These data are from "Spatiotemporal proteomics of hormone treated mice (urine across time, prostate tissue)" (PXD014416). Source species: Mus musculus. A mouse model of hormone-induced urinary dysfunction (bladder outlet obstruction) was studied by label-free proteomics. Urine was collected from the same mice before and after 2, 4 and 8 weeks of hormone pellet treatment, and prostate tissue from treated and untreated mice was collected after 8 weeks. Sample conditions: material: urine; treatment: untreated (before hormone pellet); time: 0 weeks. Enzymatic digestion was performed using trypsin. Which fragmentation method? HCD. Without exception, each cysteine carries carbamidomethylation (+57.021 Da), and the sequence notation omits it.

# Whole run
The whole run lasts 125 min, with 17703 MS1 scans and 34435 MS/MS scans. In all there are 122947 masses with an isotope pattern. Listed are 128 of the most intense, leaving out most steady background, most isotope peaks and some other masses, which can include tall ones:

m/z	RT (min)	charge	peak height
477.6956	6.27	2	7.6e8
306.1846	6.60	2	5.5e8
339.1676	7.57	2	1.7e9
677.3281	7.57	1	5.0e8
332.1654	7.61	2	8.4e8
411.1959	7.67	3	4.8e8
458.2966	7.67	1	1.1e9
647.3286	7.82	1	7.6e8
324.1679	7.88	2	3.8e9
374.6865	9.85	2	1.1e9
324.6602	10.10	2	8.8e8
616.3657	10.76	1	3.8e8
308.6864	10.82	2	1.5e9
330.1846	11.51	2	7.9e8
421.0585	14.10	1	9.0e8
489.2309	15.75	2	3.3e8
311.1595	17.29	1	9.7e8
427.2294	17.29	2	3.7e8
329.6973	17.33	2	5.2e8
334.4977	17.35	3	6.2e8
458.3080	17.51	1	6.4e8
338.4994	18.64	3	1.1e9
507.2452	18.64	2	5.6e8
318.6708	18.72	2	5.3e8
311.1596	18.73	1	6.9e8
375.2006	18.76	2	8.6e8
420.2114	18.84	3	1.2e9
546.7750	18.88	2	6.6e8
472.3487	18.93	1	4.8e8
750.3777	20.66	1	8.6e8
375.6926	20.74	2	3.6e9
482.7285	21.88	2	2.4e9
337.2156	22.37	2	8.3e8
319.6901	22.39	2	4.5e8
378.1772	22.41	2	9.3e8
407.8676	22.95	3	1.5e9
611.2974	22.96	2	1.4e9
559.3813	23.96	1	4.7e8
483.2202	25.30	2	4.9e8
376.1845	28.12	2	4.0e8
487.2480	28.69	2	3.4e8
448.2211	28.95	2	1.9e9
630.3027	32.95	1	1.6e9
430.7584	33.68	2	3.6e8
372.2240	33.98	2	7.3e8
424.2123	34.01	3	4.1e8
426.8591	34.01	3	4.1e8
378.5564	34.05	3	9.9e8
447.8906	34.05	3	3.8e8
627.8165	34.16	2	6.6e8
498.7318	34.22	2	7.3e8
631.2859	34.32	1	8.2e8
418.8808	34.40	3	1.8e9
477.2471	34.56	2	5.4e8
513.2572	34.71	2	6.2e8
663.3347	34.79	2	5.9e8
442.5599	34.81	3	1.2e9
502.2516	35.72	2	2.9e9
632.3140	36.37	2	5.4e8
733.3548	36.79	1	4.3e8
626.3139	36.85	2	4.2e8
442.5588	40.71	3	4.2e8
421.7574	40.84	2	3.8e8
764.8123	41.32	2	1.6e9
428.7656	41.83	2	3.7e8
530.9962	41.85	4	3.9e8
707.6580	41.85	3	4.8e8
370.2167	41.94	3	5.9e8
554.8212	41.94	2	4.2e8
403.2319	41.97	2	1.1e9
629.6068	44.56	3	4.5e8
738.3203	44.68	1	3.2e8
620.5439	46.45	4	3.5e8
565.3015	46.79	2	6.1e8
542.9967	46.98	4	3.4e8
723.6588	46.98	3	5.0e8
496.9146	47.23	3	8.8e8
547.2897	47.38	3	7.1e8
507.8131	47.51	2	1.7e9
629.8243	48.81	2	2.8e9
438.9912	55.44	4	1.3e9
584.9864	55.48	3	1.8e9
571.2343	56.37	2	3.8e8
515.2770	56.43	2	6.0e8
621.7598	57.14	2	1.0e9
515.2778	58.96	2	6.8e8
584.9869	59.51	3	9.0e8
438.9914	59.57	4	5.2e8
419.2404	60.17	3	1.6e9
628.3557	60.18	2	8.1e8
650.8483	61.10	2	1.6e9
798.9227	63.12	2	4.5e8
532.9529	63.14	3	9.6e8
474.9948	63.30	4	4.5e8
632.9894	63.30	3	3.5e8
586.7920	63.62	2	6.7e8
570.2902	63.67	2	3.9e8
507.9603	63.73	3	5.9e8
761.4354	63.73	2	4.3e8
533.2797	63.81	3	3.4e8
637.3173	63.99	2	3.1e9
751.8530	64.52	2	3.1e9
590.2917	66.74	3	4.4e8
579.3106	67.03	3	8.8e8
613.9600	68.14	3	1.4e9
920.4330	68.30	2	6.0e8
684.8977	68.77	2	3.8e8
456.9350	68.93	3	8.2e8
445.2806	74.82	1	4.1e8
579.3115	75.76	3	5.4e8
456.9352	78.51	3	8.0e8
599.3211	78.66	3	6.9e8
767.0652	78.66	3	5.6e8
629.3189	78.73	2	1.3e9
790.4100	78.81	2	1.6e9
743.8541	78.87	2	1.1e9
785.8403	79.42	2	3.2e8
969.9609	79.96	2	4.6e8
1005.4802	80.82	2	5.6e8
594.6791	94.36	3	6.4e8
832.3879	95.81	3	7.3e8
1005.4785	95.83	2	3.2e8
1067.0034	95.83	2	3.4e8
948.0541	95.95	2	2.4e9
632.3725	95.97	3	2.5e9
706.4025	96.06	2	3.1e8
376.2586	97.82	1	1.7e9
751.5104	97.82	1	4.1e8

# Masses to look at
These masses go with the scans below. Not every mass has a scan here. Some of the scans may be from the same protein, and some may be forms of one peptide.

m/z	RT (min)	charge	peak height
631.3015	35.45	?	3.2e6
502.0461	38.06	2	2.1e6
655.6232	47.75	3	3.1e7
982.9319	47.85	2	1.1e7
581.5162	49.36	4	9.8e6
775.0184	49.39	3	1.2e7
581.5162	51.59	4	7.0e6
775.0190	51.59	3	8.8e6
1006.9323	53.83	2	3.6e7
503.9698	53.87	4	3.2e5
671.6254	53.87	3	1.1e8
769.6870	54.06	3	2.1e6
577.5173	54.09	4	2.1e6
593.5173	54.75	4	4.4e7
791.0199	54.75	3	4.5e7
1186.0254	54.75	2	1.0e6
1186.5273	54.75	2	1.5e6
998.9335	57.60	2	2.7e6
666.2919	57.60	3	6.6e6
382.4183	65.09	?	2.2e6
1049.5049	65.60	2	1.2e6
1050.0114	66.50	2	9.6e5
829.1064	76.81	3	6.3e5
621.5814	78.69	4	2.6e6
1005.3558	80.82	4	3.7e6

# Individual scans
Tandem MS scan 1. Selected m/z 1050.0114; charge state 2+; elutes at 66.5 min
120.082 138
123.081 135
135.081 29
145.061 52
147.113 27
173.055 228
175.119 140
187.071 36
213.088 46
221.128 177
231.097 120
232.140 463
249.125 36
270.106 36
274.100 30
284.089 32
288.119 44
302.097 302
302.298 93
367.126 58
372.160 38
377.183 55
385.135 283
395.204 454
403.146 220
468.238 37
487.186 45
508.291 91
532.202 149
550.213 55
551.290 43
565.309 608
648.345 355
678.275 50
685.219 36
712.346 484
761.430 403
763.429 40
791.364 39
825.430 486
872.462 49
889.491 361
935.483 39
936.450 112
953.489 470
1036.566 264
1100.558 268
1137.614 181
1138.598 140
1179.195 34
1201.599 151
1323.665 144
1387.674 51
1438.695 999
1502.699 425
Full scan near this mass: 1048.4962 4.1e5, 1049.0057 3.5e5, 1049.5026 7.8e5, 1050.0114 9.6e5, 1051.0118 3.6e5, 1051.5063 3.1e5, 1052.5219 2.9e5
Best hit: DGETFQLMGLYGREPDLR via the M+2 peak - 85%; else another sequence or form - 15%
Fragment annotation:
- 120.082: immonium F
- 145.061: a2
- 173.055: b2
- 175.119: y1
- 270.106: internal GET-H2O
- 274.100: a3
- 284.089: b3-H2O
- 288.119: internal GET
- 302.097: b3
- 377.183: internal TFQ
- 385.135: b4-H2O
- 403.146: b4
- 532.202: b5-H2O
- 550.213: b5
- 551.290: y9-NH3²⁺
- 678.275: b6
- 791.364: b7
- 825.430: y7-NH3

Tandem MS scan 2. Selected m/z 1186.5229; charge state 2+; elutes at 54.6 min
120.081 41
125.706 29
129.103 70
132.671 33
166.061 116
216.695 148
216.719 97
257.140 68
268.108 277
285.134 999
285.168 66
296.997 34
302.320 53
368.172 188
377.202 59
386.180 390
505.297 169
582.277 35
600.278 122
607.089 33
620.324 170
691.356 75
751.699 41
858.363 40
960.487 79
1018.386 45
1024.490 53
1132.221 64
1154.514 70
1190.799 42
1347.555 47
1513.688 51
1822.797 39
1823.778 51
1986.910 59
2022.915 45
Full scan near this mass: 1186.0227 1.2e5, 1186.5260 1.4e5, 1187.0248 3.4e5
Best hit: FHTVDEECSELSM[Oxidation]VADKTEK via the M+1 peak - 99%
Fragment annotation:
- 120.081: immonium F
- 129.103: y1-H2O
- 257.140: a2
- 285.134: b2
- 368.172: b3-H2O
- 377.202: y3
- 386.180: b3
- 505.297: y4
- 600.278: b5
- 620.324: y5
- 691.356: y6
- 858.363: b7
- 1018.386: b8
- 1024.490: y9
- 1347.555: b11
- 1513.688: y13
- 1822.797: y16-CH4SO
- 2022.915: y18-CH4SO

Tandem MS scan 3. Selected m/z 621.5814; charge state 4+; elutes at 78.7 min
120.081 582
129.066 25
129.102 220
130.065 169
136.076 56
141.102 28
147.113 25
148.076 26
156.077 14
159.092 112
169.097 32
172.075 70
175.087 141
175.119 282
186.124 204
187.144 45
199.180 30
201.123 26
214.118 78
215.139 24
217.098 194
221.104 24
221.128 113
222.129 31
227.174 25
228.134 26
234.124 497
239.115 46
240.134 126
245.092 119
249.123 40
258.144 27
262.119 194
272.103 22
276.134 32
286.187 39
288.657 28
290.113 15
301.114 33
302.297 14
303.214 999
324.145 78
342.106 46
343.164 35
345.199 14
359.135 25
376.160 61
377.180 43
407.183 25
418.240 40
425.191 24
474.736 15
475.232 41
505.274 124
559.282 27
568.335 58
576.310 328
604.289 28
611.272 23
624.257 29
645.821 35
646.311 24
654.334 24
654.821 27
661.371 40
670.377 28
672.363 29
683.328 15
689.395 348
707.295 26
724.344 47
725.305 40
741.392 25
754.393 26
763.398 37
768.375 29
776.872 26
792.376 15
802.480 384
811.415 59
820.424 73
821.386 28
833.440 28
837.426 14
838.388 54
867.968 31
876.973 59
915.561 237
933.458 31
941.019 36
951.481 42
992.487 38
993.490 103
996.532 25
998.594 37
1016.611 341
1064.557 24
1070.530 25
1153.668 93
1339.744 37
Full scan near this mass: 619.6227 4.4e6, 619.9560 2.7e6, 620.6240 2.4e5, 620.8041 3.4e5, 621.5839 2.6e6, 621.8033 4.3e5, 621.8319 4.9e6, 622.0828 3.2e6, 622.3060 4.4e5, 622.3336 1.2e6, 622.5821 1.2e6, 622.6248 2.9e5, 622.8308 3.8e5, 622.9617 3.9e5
Best hit: NFNVQKINGEWHTIILASDKR - 99%
Fragment annotation:
- 120.081: immonium F
- 159.092: immonium W
- 169.097: y4³⁺
- 175.119: y1
- 186.124: internal NV-CO
- 187.144: internal TI-CO
- 199.180: internal II-CO
- 214.118: internal NV
- 215.139: internal TI
- 221.104: internal HT-H2O
- 227.174: internal II
- 228.134: internal VQ
- 234.124: a2
- 239.115: internal HT
- 245.092: b2-NH3
- 262.119: b2
- 286.187: y2-NH3
- 288.657: y5²⁺
- 301.114: internal NGE
- 303.214: y2
- 324.145: internal WH
- 345.199: y6²⁺
- 359.135: b3-NH3
- 376.160: b3
- 407.183: internal WHT-H2O
- 418.240: y3
- 425.191: internal WHT
- 475.232: b4
- 505.274: y4
- 559.282: y5-NH3
- 568.335: y10-H2O²⁺
- 576.310: y5
- 661.371: y11-H2O²⁺
- 670.377: y11²⁺
- 672.363: y6-NH3
- 689.395: y6
- 802.480: y7
- 820.424: y14²⁺
- 867.968: y15-H2O²⁺
- 876.973: y15²⁺
- 915.561: y8
- 941.019: y16²⁺
- 996.532: y17-NH3²⁺
- 998.594: y9-H2O
- 1016.611: y9
- 1153.668: y10
- 1339.744: y11

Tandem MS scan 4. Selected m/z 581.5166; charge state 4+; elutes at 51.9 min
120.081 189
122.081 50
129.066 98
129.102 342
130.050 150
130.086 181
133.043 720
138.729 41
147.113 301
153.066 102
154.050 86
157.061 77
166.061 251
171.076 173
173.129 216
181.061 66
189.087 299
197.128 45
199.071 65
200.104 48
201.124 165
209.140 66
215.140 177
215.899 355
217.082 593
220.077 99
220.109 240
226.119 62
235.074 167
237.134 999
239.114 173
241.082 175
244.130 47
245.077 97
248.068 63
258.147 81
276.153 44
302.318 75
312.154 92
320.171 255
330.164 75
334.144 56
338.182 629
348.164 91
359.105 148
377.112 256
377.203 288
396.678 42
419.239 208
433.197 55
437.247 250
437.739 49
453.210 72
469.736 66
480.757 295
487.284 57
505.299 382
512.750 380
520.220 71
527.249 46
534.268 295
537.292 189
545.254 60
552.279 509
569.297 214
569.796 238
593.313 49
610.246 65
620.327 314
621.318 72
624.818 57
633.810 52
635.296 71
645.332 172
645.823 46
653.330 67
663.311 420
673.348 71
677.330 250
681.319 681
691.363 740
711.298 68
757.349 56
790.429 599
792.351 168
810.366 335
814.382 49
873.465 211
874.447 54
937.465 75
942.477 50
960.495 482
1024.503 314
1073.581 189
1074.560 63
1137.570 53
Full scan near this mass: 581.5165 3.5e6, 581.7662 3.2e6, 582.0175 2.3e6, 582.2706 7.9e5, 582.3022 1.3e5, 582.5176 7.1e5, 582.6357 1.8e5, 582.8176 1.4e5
Best hit: VHTVDEECSELSM[Oxidation]VADKTEK - 99%
Fragment annotation:
- 129.102: y1-H2O
- 130.086: y1-NH3
- 133.043: immonium C(cam)
- 147.113: y1
- 173.129: internal TV-CO
- 189.087: internal SE-CO
- 199.071: internal SE-H2O
- 201.124: internal TV
- 209.140: a2
- 217.082: internal SE
- 220.077: internal CS-CO
- 235.074: internal SM[Oxidation]
- 237.134: b2
- 239.114: internal HT
- 244.130: internal DK
- 245.077: internal DE
- 248.068: internal CS
- 258.147: y2-H2O
- 276.153: y2
- 312.154: internal SEL-H2O
- 320.171: b3-H2O
- 330.164: internal SEL
- 334.144: internal SM[Oxidation]V
- 338.182: b3
- 377.112: internal ECS
- 377.203: y3
- 396.678: b7-H2O²⁺
- 419.239: b4-H2O
- 437.247: b4
- 453.210: internal HTVD
- 480.757: y9-CH4SO²⁺
- 487.284: y4-H2O
- 505.299: y4
- 512.750: y9²⁺
- 520.220: b9-H2O²⁺
- 534.268: b5-H2O
- 537.292: y10-CH4SO²⁺
- 552.279: b5
- 569.297: y10²⁺
- 569.796: y10²⁺ isotope
- 620.327: y5
- 624.818: y11-H2O²⁺
- 633.810: y11²⁺
- 645.332: y12-CH4SO²⁺
- 653.330: a6
- 663.311: b6-H2O
- 673.348: y6-H2O
- 677.330: y12²⁺
- 681.319: b6
- 691.363: y6
- 757.349: y13²⁺
- 790.429: y7
- 792.351: b7-H2O
- 810.366: b7
- 873.465: y8-CH4SO
- 937.465: y8
- 960.495: y9-CH4SO
- 1024.503: y9
- 1073.581: y10-CH4SO
- 1137.570: y10

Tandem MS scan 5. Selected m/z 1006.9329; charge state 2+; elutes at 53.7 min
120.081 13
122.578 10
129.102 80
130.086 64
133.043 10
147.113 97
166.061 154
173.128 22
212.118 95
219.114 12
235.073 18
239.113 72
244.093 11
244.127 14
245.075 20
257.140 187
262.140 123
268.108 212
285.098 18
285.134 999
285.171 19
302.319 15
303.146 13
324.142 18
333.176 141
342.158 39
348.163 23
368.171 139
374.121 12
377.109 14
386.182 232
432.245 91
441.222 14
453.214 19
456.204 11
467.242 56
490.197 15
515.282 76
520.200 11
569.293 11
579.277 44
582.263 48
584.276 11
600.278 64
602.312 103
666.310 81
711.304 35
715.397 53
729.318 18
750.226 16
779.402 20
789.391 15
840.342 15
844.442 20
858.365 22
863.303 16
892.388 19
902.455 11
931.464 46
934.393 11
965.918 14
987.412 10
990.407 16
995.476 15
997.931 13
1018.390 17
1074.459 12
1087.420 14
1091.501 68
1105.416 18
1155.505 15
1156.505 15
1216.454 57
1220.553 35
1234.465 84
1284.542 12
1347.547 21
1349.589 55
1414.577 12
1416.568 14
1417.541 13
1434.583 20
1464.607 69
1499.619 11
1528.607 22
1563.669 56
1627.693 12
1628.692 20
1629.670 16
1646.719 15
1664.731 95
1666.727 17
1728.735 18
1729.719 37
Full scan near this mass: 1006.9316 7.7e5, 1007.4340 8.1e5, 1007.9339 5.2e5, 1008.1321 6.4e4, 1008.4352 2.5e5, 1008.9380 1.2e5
Best hit: FHTVDEECSELSM[Oxidation]VADK - 99%
Fragment annotation:
- 120.081: immonium F
- 129.102: y1-H2O
- 130.086: y1-NH3
- 133.043: immonium C(cam)
- 147.113: y1
- 235.073: internal SM[Oxidation]
- 239.113: internal HT
- 244.127: y2-H2O
- 245.075: internal DE
- 257.140: a2
- 262.140: y2
- 285.134: b2
- 333.176: y3
- 368.171: b3-H2O
- 374.121: internal DEE
- 386.182: b3
- 432.245: y4
- 467.242: b4-H2O
- 490.197: internal CSEL
- 515.282: y5-CH4SO
- 579.277: y5
- 582.263: b5-H2O
- 600.278: b5
- 602.312: y6-CH4SO
- 666.310: y6
- 711.304: b6-H2O
- 715.397: y7-CH4SO
- 729.318: b6
- 779.402: y7
- 840.342: b7-H2O
- 844.442: y8-CH4SO
- 858.365: b7
- 995.476: y9
- 997.931: parent-H2O²⁺
- 1018.390: b8
- 1087.420: b9-H2O
- 1091.501: y10-CH4SO
- 1105.416: b9
- 1155.505: y10
- 1156.505: y10 isotope
- 1216.454: b10-H2O
- 1220.553: y11-CH4SO
- 1234.465: b10
- 1284.542: y11
- 1347.547: b11
- 1349.589: y12-CH4SO
- 1416.568: b12-H2O
- 1434.583: b12
- 1464.607: y13-CH4SO
- 1528.607: y13
- 1627.693: y14
- 1628.692: y14 isotope
- 1664.731: y15-CH4SO
- 1728.735: y15

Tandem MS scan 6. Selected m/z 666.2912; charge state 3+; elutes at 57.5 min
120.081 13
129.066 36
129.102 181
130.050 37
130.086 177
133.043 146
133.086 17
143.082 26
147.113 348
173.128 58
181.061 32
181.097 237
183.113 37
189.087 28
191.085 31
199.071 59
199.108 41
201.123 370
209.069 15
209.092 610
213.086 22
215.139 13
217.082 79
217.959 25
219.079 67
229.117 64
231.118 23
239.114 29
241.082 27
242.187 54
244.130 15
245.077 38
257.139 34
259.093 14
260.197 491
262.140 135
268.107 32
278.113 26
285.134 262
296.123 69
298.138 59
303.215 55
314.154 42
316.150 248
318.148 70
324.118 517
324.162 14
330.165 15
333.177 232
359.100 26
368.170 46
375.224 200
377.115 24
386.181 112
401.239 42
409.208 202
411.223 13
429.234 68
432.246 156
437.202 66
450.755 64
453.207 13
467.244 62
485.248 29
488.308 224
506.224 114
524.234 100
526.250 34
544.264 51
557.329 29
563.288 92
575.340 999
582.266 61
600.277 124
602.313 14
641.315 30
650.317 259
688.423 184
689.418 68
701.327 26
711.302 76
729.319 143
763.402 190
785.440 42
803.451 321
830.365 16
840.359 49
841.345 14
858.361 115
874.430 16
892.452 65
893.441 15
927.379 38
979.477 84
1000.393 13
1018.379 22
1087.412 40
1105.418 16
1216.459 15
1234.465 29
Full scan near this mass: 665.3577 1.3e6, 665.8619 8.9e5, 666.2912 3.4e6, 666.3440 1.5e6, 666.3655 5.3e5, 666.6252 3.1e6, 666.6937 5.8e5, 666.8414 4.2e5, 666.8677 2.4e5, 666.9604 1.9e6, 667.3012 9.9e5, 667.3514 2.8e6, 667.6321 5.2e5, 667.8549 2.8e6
Relative to scan 5, this peptide measures about 16.00 Da lighter. Shared peaks include scan 5's b6, b7, b9, b10, y1, y2, y3 and y4. Moved by the same mass: scan 5's y5 to 563.288, y6 to 650.317, y7 to 763.402, y9 to 979.477.
Best hit: FHTVDEECSELSMVADK - 99%
Fragment annotation:
- 120.081: immonium F
- 129.102: y1-H2O
- 130.086: y1-NH3
- 133.043: immonium C(cam)
- 147.113: y1
- 244.130: y2-H2O
- 257.139: a2
- 262.140: y2
- 285.134: b2
- 316.150: y3-NH3
- 318.148: internal SMV
- 330.165: internal SEL
- 333.177: y3
- 359.100: internal ECS-H2O
- 368.170: b3-H2O
- 377.115: internal ECS
- 386.181: b3
- 432.246: y4
- 453.207: internal HTVD
- 467.244: b4-H2O
- 485.248: b4
- 563.288: y5
- 582.266: b5-H2O
- 600.277: b5
- 650.317: y6
- 701.327: a6
- 711.302: b6-H2O
- 729.319: b6
- 763.402: y7
- 830.365: a7
- 840.359: b7-H2O
- 858.361: b7
- 874.430: y8-H2O
- 892.452: y8
- 979.477: y9
- 1087.412: b9-H2O
- 1105.418: b9
- 1216.459: b10-H2O
- 1234.465: b10

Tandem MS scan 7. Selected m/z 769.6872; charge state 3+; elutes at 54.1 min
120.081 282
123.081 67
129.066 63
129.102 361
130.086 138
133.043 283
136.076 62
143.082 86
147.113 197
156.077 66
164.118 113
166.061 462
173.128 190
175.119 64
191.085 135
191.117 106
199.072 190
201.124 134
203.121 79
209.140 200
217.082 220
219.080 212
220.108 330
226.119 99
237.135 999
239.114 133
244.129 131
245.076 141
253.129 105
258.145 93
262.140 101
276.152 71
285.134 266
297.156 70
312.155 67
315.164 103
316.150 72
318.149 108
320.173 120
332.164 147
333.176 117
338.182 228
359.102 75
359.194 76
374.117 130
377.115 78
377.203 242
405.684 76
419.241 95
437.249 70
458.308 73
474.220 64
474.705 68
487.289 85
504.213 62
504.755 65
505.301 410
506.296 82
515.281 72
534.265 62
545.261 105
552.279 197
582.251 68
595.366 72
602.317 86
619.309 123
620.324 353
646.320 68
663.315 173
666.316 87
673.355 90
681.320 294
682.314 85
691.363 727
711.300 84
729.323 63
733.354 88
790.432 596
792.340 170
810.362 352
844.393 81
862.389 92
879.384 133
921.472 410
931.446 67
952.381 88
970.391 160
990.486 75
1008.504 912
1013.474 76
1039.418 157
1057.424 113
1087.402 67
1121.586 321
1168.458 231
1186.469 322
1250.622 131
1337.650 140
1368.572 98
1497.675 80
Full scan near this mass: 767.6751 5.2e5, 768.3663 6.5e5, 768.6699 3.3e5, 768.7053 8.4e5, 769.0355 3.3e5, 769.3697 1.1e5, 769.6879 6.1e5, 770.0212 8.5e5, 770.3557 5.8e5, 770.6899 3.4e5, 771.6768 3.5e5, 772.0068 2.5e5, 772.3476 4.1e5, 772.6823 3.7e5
Relative to scan 4, this peptide measures about 16.00 Da lighter. The peaks in common include that scan's b7, y1, y2, y3, y4, y5, y6 and y7. Shifted by that mass, divided by the ion's charge: scan 4's y8 to 921.472, y9 to 1008.504, y9²⁺ to 504.755, y10 to 1121.586.
Best hit: VHTVDEECSELSMVADKTEK - 99%
Fragment annotation:
- 129.102: y1-H2O
- 130.086: y1-NH3
- 133.043: immonium C(cam)
- 147.113: y1
- 173.128: internal TV-CO
- 191.085: internal SM-CO
- 199.072: internal SE-H2O
- 201.124: internal TV
- 209.140: a2
- 217.082: internal SE
- 219.080: internal SM
- 237.135: b2
- 239.114: internal HT
- 244.129: internal DK
- 245.076: internal DE
- 258.145: y2-H2O
- 276.152: y2
- 315.164: internal ADK
- 316.150: internal TVD
- 318.149: internal SMV
- 320.173: b3-H2O
- 332.164: internal LSM
- 338.182: b3
- 359.102: internal ECS-H2O
- 359.194: y3-H2O
- 374.117: internal DEE
- 377.115: internal ECS
- 377.203: y3
- 405.684: b7²⁺
- 419.241: b4-H2O
- 437.249: b4
- 474.220: internal DKTE
- 487.289: y4-H2O
- 504.755: y9²⁺
- 505.301: y4
- 534.265: b5-H2O
- 552.279: b5
- 602.317: y5-H2O
- 620.324: y5
- 663.315: b6-H2O
- 673.355: y6-H2O
- 681.320: b6
- 691.363: y6
- 790.432: y7
- 810.362: b7
- 921.472: y8
- 952.381: b8-H2O
- 970.391: b8
- 990.486: y9-H2O
- 1008.504: y9
- 1039.418: b9-H2O
- 1057.424: b9
- 1121.586: y10
- 1168.458: b10-H2O
- 1186.469: b10
- 1250.622: y11
- 1337.650: y12
- 1368.572: b12-H2O

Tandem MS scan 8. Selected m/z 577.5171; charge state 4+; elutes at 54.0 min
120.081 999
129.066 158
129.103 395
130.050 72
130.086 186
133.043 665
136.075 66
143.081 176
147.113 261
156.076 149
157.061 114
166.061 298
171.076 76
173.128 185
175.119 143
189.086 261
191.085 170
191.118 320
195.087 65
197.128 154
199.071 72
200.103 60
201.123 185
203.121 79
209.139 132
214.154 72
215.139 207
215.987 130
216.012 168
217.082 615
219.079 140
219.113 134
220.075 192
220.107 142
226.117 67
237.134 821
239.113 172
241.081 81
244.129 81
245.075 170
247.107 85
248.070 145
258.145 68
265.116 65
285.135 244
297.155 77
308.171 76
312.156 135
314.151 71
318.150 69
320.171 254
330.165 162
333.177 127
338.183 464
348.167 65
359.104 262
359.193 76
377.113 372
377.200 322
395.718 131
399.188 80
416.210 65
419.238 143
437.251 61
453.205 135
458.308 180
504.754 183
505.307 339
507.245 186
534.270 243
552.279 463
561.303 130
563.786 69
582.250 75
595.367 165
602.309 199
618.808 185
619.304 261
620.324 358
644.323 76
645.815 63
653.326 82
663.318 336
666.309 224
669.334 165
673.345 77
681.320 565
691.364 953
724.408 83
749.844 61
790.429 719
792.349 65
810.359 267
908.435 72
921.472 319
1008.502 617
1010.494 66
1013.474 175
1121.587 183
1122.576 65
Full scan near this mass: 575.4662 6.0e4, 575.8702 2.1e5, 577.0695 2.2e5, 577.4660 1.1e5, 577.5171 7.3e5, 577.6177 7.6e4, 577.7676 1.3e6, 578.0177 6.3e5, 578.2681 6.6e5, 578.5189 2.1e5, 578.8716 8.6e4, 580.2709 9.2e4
Same neutral mass as scan 7, in a different charge state and at about the same time. Recurring here: that scan's y3, y5, y6, y7, y8, y9, y9²⁺ and y10.
Best hit: VHTVDEECSELSMVADKTEK - 99%
Fragment annotation:
- 129.103: y1-H2O
- 130.086: y1-NH3
- 133.043: immonium C(cam)
- 147.113: y1
- 173.128: internal TV-CO
- 189.086: internal SE-CO
- 191.085: internal SM-CO
- 199.071: internal SE-H2O
- 201.123: internal TV
- 209.139: a2
- 217.082: internal SE
- 219.079: internal SM
- 220.075: internal CS-CO
- 237.134: b2
- 239.113: internal HT
- 244.129: internal DK
- 245.075: internal DE
- 248.070: internal CS
- 258.145: y2-H2O
- 312.156: internal SEL-H2O
- 318.150: internal SMV
- 320.171: b3-H2O
- 330.165: internal SEL
- 338.183: b3
- 359.104: internal ECS-H2O
- 359.193: y3-H2O
- 377.113: internal ECS
- 377.200: y3
- 395.718: y7²⁺
- 419.238: b4-H2O
- 437.251: b4
- 453.205: internal HTVD
- 504.754: y9²⁺
- 534.270: b5-H2O
- 552.279: b5
- 561.303: y10²⁺
- 602.309: y5-H2O
- 620.324: y5
- 653.326: a6
- 669.334: y12²⁺
- 673.345: y6-H2O
- 681.320: b6
- 691.364: y6
- 790.429: y7
- 792.349: b7-H2O
- 810.359: b7
- 921.472: y8
- 1008.502: y9
- 1121.587: y10

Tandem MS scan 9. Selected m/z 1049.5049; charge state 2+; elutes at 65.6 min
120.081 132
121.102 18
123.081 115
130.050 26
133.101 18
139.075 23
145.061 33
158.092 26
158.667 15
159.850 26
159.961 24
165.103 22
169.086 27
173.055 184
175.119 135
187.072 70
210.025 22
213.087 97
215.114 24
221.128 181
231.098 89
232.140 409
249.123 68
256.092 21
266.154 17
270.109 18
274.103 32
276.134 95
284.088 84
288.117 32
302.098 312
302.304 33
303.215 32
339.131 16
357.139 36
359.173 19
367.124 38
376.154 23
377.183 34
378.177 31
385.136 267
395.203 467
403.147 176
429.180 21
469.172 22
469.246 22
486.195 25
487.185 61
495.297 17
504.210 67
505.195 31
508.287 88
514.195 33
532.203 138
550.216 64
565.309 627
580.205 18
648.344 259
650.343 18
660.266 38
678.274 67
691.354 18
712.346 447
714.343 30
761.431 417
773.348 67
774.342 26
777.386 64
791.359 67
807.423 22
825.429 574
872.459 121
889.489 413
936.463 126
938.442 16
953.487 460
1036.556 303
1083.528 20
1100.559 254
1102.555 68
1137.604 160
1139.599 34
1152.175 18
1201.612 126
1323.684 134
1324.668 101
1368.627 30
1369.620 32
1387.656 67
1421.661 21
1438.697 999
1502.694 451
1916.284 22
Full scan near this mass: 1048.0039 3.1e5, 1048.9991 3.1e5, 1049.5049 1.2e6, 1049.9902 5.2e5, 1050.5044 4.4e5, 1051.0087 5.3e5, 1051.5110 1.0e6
Best hit: DGETFQLMGLYGREPDLR via the M+1 peak - 90%
Fragment annotation:
- 120.081: immonium F
- 145.061: a2
- 158.092: y1-NH3
- 173.055: b2
- 175.119: y1
- 270.109: internal GET-H2O
- 274.103: a3
- 284.088: b3-H2O
- 288.117: internal GET
- 302.098: b3
- 359.173: internal TFQ-H2O
- 377.183: internal TFQ
- 385.136: b4-H2O
- 403.147: b4
- 532.203: b5-H2O
- 550.216: b5
- 660.266: b6-H2O
- 678.274: b6
- 773.348: b7-H2O
- 791.359: b7
- 825.429: y7-NH3

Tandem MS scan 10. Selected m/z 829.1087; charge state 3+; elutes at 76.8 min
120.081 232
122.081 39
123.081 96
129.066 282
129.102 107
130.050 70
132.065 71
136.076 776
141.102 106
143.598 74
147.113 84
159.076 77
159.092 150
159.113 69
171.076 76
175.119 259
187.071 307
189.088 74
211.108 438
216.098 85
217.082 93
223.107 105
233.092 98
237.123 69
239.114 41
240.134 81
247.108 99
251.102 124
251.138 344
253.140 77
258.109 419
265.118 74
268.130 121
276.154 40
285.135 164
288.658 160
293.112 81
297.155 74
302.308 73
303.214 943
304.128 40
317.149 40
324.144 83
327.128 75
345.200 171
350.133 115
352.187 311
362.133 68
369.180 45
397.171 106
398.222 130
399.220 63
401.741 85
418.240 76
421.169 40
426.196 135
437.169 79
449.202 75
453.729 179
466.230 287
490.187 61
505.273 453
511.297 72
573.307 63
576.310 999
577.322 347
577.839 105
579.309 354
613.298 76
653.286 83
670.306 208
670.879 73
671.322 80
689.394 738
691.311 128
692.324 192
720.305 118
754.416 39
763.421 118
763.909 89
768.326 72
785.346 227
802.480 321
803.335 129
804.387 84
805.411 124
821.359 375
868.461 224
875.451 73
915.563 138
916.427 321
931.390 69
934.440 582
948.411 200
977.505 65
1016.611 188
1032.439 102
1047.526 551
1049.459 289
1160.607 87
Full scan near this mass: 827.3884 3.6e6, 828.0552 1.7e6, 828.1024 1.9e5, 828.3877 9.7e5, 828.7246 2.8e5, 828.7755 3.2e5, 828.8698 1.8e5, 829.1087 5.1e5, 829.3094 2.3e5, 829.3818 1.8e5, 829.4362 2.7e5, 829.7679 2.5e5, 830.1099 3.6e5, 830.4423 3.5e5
Best hit: NFNVQKINGEWHTIILASDKR via the M+2 peak - 25%; else NFNVEKINGEWHTIILASDKR via the M+1 peak - 20%; else N[Deamidated]FNVQKINGEWHTIILASDKR via the M+1 peak - 20%; else NFNVQKIN[Deamidated]GEWHTIILASDKR via the M+1 peak - 20%; else another sequence or form - 15%
Fragment annotation, assuming the first:
- 120.081: immonium F
- 143.598: y2-NH3²⁺
- 159.092: immonium W
- 175.119: y1
- 253.140: y4²⁺
- 288.658: y5²⁺
- 303.214: y2
- 345.200: y6²⁺
- 401.741: y7²⁺
- 418.240: y3
- 505.273: y4
- 576.310: y5
- 689.394: y6
- 802.480: y7
- 868.461: y15-NH3²⁺
- 915.563: y8
- 1016.611: y9

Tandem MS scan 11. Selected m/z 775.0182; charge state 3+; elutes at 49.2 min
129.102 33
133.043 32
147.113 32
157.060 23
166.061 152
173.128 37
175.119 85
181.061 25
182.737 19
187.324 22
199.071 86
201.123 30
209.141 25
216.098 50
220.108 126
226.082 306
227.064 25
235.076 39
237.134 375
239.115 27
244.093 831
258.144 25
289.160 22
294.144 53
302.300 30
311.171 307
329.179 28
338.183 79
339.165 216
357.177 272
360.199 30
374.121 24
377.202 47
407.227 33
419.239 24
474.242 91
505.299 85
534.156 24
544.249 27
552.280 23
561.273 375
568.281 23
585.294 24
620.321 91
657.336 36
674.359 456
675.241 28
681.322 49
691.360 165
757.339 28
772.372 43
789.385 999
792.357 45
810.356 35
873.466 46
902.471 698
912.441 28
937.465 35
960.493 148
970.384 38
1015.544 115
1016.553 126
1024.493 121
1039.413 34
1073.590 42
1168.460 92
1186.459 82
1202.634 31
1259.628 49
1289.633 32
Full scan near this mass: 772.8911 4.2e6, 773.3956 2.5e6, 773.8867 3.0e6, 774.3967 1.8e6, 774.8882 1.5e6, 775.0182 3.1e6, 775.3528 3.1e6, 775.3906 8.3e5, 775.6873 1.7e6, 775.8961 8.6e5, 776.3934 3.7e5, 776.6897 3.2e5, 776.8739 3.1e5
The same neutral mass as scan 4, in a different charge state, but 3 min earlier. Shared peaks include that scan's y1, y3, y4, y5, y6, y8, y9 and y13²⁺.
Best hit: VHTVDEECSELSM[Oxidation]VADKTEK - 99%
Fragment annotation:
- 129.102: y1-H2O
- 133.043: immonium C(cam)
- 147.113: y1
- 209.141: a2
- 237.134: b2
- 258.144: y2-H2O
- 338.183: b3
- 377.202: y3
- 419.239: b4-H2O
- 505.299: y4
- 552.280: b5
- 620.321: y5
- 681.322: b6
- 691.360: y6
- 757.339: y13²⁺
- 792.357: b7-H2O
- 810.356: b7
- 873.466: y8-CH4SO
- 937.465: y8
- 960.493: y9-CH4SO
- 970.384: b8
- 1024.493: y9
- 1039.413: b9-H2O
- 1168.460: b10-H2O
- 1186.459: b10

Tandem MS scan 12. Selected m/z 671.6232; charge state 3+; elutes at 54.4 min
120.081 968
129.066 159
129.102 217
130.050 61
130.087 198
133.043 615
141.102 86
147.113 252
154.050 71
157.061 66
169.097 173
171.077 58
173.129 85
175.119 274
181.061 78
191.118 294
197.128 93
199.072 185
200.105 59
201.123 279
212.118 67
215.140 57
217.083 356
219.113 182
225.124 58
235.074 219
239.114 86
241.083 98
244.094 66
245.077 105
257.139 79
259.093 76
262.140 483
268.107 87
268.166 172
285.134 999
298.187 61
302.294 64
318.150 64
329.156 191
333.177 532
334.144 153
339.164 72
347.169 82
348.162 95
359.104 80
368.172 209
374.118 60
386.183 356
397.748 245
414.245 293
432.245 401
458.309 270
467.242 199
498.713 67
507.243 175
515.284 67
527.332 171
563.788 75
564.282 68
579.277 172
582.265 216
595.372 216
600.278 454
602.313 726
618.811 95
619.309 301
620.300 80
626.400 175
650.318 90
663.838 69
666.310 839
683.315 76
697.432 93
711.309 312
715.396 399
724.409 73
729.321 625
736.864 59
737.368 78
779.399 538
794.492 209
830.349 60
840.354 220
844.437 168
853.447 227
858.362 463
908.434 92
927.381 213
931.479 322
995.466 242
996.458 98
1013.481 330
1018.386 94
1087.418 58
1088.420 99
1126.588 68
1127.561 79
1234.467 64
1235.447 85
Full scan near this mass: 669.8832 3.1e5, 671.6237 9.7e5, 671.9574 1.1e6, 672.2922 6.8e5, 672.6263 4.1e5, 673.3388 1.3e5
The same neutral mass as scan 5, in a different charge state. Recurring here: scan 5's y1, y2, y3, y4, y5, y6, y7 and y9.
Best hit: FHTVDEECSELSM[Oxidation]VADK - 99%
Fragment annotation:
- 120.081: immonium F
- 129.102: y1-H2O
- 130.087: y1-NH3
- 133.043: immonium C(cam)
- 147.113: y1
- 173.129: internal TV-CO
- 199.072: internal SE-H2O
- 201.123: internal TV
- 217.083: internal SE
- 235.074: internal SM[Oxidation]
- 239.114: internal HT
- 241.083: internal EE-H2O
- 245.077: internal DE
- 257.139: a2
- 259.093: internal EE
- 262.140: y2
- 285.134: b2
- 318.150: internal M[Oxidation]VA
- 333.177: y3
- 334.144: internal SM[Oxidation]V
- 368.172: b3-H2O
- 374.118: internal DEE
- 386.183: b3
- 432.245: y4
- 467.242: b4-H2O
- 515.284: y5-CH4SO
- 579.277: y5
- 582.265: b5-H2O
- 600.278: b5
- 602.313: y6-CH4SO
- 666.310: y6
- 711.309: b6-H2O
- 715.396: y7-CH4SO
- 729.321: b6
- 779.399: y7
- 840.354: b7-H2O
- 844.437: y8-CH4SO
- 858.362: b7
- 908.434: y8
- 931.479: y9-CH4SO
- 995.466: y9
- 1018.386: b8
- 1087.418: b9-H2O
- 1234.467: b10

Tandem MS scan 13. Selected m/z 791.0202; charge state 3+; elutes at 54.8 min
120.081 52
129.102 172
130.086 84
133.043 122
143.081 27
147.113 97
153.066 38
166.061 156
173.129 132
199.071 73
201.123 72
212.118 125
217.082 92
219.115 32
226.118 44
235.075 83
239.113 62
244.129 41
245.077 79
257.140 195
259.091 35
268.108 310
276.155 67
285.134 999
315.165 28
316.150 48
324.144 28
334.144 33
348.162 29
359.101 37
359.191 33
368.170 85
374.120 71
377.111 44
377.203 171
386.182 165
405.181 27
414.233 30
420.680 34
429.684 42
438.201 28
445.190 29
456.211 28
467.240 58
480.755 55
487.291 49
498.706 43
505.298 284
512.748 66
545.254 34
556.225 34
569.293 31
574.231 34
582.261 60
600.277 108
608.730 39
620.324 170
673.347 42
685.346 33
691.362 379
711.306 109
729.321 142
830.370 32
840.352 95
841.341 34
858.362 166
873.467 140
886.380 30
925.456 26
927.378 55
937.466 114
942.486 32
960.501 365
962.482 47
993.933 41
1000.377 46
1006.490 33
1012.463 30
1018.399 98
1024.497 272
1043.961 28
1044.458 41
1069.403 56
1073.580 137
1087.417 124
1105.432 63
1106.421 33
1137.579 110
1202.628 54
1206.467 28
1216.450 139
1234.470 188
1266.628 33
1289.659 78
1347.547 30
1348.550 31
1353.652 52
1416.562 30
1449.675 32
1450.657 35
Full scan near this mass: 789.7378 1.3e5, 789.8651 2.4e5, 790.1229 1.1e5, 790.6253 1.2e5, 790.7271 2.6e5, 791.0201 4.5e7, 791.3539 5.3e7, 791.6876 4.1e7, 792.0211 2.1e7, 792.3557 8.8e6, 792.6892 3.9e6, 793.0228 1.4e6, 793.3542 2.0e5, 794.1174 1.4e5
Compared with scan 5, this peptide measures about 358.19 Da heavier. Recurring here: scan 5's b5, b6, b7, b8, b9, b10, b11 and y1. Moved by the same mass: scan 5's y2 to 620.324 (y5 here), y3 to 691.362 (y6 here), y5 to 937.466 (y8 here), y6 to 1024.497 (y9 here), y7 to 1137.579 (y10 here).
Best hit: FHTVDEECSELSM[Oxidation]VADKTEK - 99%
Fragment annotation:
- 120.081: immonium F
- 129.102: y1-H2O
- 130.086: y1-NH3
- 133.043: immonium C(cam)
- 147.113: y1
- 173.129: internal TV-CO
- 199.071: internal SE-H2O
- 201.123: internal TV
- 217.082: internal SE
- 235.075: internal SM[Oxidation]
- 239.113: internal HT
- 244.129: internal DK
- 245.077: internal DE
- 257.140: a2
- 259.091: internal EE
- 276.155: y2
- 285.134: b2
- 315.165: internal ADK
- 316.150: internal TVD
- 334.144: internal SM[Oxidation]V
- 359.101: internal ECS-H2O
- 359.191: y3-H2O
- 368.170: b3-H2O
- 374.120: internal DEE
- 377.111: internal ECS
- 377.203: y3
- 386.182: b3
- 405.181: internal SM[Oxidation]VA
- 414.233: internal VADK
- 420.680: b7-H2O²⁺
- 429.684: b7²⁺
- 445.190: internal TVDE
- 467.240: b4-H2O
- 480.755: y9-CH4SO²⁺
- 487.291: y4-H2O
- 505.298: y4
- 512.748: y9²⁺
- 569.293: y10²⁺
- 600.277: b5
- 608.730: b10-H2O²⁺
- 620.324: y5
- 673.347: y6-H2O
- 691.362: y6
- 711.306: b6-H2O
- 729.321: b6
- 830.370: a7
- 840.352: b7-H2O
- 858.362: b7
- 873.467: y8-CH4SO
- 937.466: y8
- 960.501: y9-CH4SO
- 1000.377: b8-H2O
- 1006.490: y9-H2O
- 1018.399: b8
- 1024.497: y9
- 1043.961: y18²⁺
- 1044.458: y18²⁺ isotope
- 1073.580: y10-CH4SO
- 1087.417: b9-H2O
- 1105.432: b9
- 1137.579: y10
- 1202.628: y11-CH4SO
- 1206.467: a10
- 1216.450: b10-H2O
- 1234.470: b10
- 1266.628: y11
- 1289.659: y12-CH4SO
- 1347.547: b11
- 1348.550: b11 isotope
- 1353.652: y12
- 1416.562: b12-H2O

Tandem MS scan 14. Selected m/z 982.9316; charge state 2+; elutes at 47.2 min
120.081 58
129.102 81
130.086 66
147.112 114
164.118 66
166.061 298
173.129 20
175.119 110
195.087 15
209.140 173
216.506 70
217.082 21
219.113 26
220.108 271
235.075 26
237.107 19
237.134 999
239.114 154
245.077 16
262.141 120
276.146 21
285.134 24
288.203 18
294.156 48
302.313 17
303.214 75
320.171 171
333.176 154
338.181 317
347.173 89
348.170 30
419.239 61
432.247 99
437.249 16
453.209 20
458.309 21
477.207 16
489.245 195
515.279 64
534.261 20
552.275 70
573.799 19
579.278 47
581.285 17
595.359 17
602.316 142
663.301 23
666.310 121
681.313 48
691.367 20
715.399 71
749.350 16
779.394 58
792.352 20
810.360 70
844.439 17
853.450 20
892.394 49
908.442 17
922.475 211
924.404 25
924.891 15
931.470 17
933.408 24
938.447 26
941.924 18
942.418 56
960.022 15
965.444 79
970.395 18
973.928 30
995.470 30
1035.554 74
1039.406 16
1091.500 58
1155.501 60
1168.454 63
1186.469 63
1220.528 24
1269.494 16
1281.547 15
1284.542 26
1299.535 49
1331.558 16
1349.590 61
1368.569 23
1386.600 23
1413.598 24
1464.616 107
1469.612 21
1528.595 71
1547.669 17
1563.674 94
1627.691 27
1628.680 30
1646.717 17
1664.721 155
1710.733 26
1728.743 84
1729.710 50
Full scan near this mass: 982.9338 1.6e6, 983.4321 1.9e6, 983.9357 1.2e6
Compared with scan 11, the neutral mass is about 358.18 Da lighter. Shared peaks include that scan's b2, b3, b5, b6, b7, b8, b10 and y1. Shifted by that mass: that scan's y5 to 262.141 (y2 here), y6 to 333.176 (y3 here), y8 to 579.278 (y5 here), y9 to 666.310 (y6 here).
Best hit: VHTVDEECSELSM[Oxidation]VADK - 99%
Fragment annotation:
- 129.102: y1-H2O
- 130.086: y1-NH3
- 147.112: y1
- 209.140: a2
- 217.082: internal SE
- 235.075: internal SM[Oxidation]
- 237.134: b2
- 239.114: internal HT
- 245.077: internal DE
- 262.141: y2
- 320.171: b3-H2O
- 333.176: y3
- 338.181: b3
- 419.239: b4-H2O
- 432.247: y4
- 437.249: b4
- 453.209: internal HTVD
- 515.279: y5-CH4SO
- 534.261: b5-H2O
- 552.275: b5
- 579.278: y5
- 602.316: y6-CH4SO
- 663.301: b6-H2O
- 666.310: y6
- 681.313: b6
- 715.399: y7-CH4SO
- 779.394: y7
- 792.352: b7-H2O
- 810.360: b7
- 844.439: y8-CH4SO
- 908.442: y8
- 924.404: y16-H2O²⁺
- 924.891: y16-NH3²⁺
- 931.470: y9-CH4SO
- 933.408: y16²⁺
- 970.395: b8
- 973.928: parent-H2O²⁺
- 995.470: y9
- 1039.406: b9-H2O
- 1091.500: y10-CH4SO
- 1155.501: y10
- 1168.454: b10-H2O
- 1186.469: b10
- 1281.547: b11-H2O
- 1284.542: y11
- 1299.535: b11
- 1349.590: y12-CH4SO
- 1368.569: b12-H2O
- 1386.600: b12
- 1413.598: y12
- 1464.616: y13-CH4SO
- 1469.612: b13-CH4SO
- 1528.595: y13
- 1563.674: y14-CH4SO
- 1627.691: y14
- 1664.721: y15-CH4SO
- 1710.733: y15-H2O
- 1728.743: y15

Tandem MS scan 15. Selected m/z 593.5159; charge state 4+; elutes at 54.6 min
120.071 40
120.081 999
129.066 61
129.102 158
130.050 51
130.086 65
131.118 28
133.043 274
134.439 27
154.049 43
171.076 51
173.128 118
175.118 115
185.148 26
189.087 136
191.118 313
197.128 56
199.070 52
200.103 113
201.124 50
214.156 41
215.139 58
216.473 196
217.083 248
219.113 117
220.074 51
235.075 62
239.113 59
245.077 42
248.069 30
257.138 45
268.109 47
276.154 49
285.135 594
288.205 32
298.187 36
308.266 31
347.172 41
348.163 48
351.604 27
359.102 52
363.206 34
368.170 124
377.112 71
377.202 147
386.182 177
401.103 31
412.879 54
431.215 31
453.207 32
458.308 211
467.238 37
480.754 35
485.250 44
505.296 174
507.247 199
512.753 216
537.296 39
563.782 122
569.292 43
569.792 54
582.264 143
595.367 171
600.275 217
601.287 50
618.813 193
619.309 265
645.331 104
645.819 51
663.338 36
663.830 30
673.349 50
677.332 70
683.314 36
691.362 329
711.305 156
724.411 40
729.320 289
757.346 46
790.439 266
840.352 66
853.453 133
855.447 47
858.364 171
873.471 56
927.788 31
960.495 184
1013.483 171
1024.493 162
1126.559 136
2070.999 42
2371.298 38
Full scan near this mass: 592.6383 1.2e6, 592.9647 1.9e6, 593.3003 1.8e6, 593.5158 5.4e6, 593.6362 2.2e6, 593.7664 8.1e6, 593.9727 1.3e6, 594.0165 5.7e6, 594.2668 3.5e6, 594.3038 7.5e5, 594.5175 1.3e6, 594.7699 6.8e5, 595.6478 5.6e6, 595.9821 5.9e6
Same neutral mass as scan 13, in a different charge state and at about the same time. The peaks in common include scan 13's b7, y2, y3, y4, y6, y9, y9²⁺ and y10²⁺.
Best hit: FHTVDEECSELSM[Oxidation]VADKTEK - 99%
Fragment annotation:
- 120.081: immonium F
- 129.102: y1-H2O
- 130.086: y1-NH3
- 133.043: immonium C(cam)
- 173.128: internal TV-CO
- 189.087: internal SE-CO
- 199.070: internal SE-H2O
- 201.124: internal TV
- 217.083: internal SE
- 220.074: internal CS-CO
- 235.075: internal SM[Oxidation]
- 239.113: internal HT
- 245.077: internal DE
- 248.069: internal CS
- 257.138: a2
- 276.154: y2
- 285.135: b2
- 359.102: internal ECS-H2O
- 368.170: b3-H2O
- 377.112: internal ECS
- 377.202: y3
- 386.182: b3
- 453.207: internal HTVD
- 467.238: b4-H2O
- 480.754: y9-CH4SO²⁺
- 485.250: b4
- 505.296: y4
- 512.753: y9²⁺
- 537.296: y10-CH4SO²⁺
- 569.292: y10²⁺
- 569.792: y10²⁺ isotope
- 582.264: b5-H2O
- 600.275: b5
- 645.331: y12-CH4SO²⁺
- 673.349: y6-H2O
- 677.332: y12²⁺
- 691.362: y6
- 711.305: b6-H2O
- 729.320: b6
- 757.346: y13²⁺
- 790.439: y7
- 840.352: b7-H2O
- 858.364: b7
- 873.471: y8-CH4SO
- 960.495: y9-CH4SO
- 1024.493: y9

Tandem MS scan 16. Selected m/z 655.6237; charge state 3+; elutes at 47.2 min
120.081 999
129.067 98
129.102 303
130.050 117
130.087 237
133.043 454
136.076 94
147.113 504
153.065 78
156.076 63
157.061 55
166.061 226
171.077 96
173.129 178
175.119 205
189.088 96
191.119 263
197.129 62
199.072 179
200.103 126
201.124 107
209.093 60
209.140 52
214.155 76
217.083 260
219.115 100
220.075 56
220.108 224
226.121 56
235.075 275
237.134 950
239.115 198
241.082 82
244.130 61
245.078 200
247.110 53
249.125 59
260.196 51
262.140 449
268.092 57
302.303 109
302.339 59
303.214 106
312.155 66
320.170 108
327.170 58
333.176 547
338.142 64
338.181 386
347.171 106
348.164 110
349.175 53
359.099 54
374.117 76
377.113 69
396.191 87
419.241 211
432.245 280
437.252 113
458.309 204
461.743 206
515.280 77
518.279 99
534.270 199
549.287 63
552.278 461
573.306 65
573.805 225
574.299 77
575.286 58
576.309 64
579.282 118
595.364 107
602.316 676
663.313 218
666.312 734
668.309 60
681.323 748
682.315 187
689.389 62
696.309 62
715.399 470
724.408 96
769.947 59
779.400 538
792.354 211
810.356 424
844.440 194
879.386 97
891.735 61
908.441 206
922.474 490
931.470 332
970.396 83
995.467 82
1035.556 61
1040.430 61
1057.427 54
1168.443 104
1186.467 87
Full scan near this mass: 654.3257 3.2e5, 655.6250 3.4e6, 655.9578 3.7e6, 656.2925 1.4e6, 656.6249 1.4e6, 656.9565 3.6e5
Same neutral mass as scan 14, in a different charge state and at about the same time. The peaks in common include scan 14's y2, y3, y4, y5, y6, y7, y8 and y9.
Best hit: VHTVDEECSELSM[Oxidation]VADK - 99%
Fragment annotation:
- 129.102: y1-H2O
- 130.087: y1-NH3
- 133.043: immonium C(cam)
- 147.113: y1
- 173.129: internal TV-CO
- 189.088: internal SE-CO
- 199.072: internal SE-H2O
- 201.124: internal TV
- 209.140: a2
- 217.083: internal SE
- 219.115: internal M[Oxidation]V-CO
- 235.075: internal SM[Oxidation]
- 237.134: b2
- 239.115: internal HT
- 244.130: y2-H2O
- 245.078: internal DE
- 247.110: internal M[Oxidation]V
- 262.140: y2
- 320.170: b3-H2O
- 333.176: y3
- 338.181: b3
- 374.117: internal DEE
- 377.113: internal ECS
- 419.241: b4-H2O
- 432.245: y4
- 437.252: b4
- 515.280: y5-CH4SO
- 534.270: b5-H2O
- 552.278: b5
- 579.282: y5
- 602.316: y6-CH4SO
- 663.313: b6-H2O
- 666.312: y6
- 681.323: b6
- 715.399: y7-CH4SO
- 779.400: y7
- 792.354: b7-H2O
- 810.356: b7
- 844.440: y8-CH4SO
- 908.441: y8
- 931.470: y9-CH4SO
- 970.396: b8
- 995.467: y9
- 1057.427: b9
- 1186.467: b10

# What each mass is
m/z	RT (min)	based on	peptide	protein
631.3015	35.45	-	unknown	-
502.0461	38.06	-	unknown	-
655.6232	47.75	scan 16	VHTVDEECSELSM[Oxidation]VADK	a variant or close relative of Mup11
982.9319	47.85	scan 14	VHTVDEECSELSM[Oxidation]VADK	a variant or close relative of Mup11
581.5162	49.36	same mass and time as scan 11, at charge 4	VHTVDEECSELSM[Oxidation]VADKTEK	a variant or close relative of Mup11
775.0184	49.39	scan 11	VHTVDEECSELSM[Oxidation]VADKTEK	a variant or close relative of Mup11
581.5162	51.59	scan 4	VHTVDEECSELSM[Oxidation]VADKTEK	a variant or close relative of Mup11
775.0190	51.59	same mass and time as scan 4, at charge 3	VHTVDEECSELSM[Oxidation]VADKTEK	a variant or close relative of Mup11
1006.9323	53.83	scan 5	FHTVDEECSELSM[Oxidation]VADK	a variant or close relative of Mup11
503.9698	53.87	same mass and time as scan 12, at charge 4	FHTVDEECSELSM[Oxidation]VADK	a variant or close relative of Mup11
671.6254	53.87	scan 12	FHTVDEECSELSM[Oxidation]VADK	a variant or close relative of Mup11
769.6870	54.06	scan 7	VHTVDEECSELSMVADKTEK	a variant or close relative of Mup11
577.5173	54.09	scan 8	VHTVDEECSELSMVADKTEK	a variant or close relative of Mup11
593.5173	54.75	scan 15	FHTVDEECSELSM[Oxidation]VADKTEK	a variant or close relative of Mup11
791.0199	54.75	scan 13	FHTVDEECSELSM[Oxidation]VADKTEK	a variant or close relative of Mup11
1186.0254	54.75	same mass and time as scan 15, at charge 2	FHTVDEECSELSM[Oxidation]VADKTEK	a variant or close relative of Mup11
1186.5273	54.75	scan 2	FHTVDEECSELSM[Oxidation]VADKTEK via the M+1 peak	a variant or close relative of Mup11
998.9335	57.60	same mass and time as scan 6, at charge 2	FHTVDEECSELSMVADK	a variant or close relative of Mup11
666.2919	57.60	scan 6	FHTVDEECSELSMVADK	a variant or close relative of Mup11
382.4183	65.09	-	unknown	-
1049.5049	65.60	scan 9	DGETFQLMGLYGREPDLR via the M+1 peak	a variant or close relative of Mup11
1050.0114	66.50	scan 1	DGETFQLMGLYGREPDLR via the M+2 peak	a variant or close relative of Mup11
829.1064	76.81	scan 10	NFNVQKINGEWHTIILASDKR via the M+2 peak (only a guess)	a variant or close relative of Mup11, if the peptide is right
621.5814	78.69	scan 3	NFNVQKINGEWHTIILASDKR	a variant or close relative of Mup11
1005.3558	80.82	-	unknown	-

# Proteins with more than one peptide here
- Scans 1, 2, 3, 4, 5, 6, 7, 8, 9, 11, 12, 13, 14, 15 and 16: 6 peptides of Major urinary protein 11 (Mup11, P04938) or of its close relatives. Scan 10 may belong here too.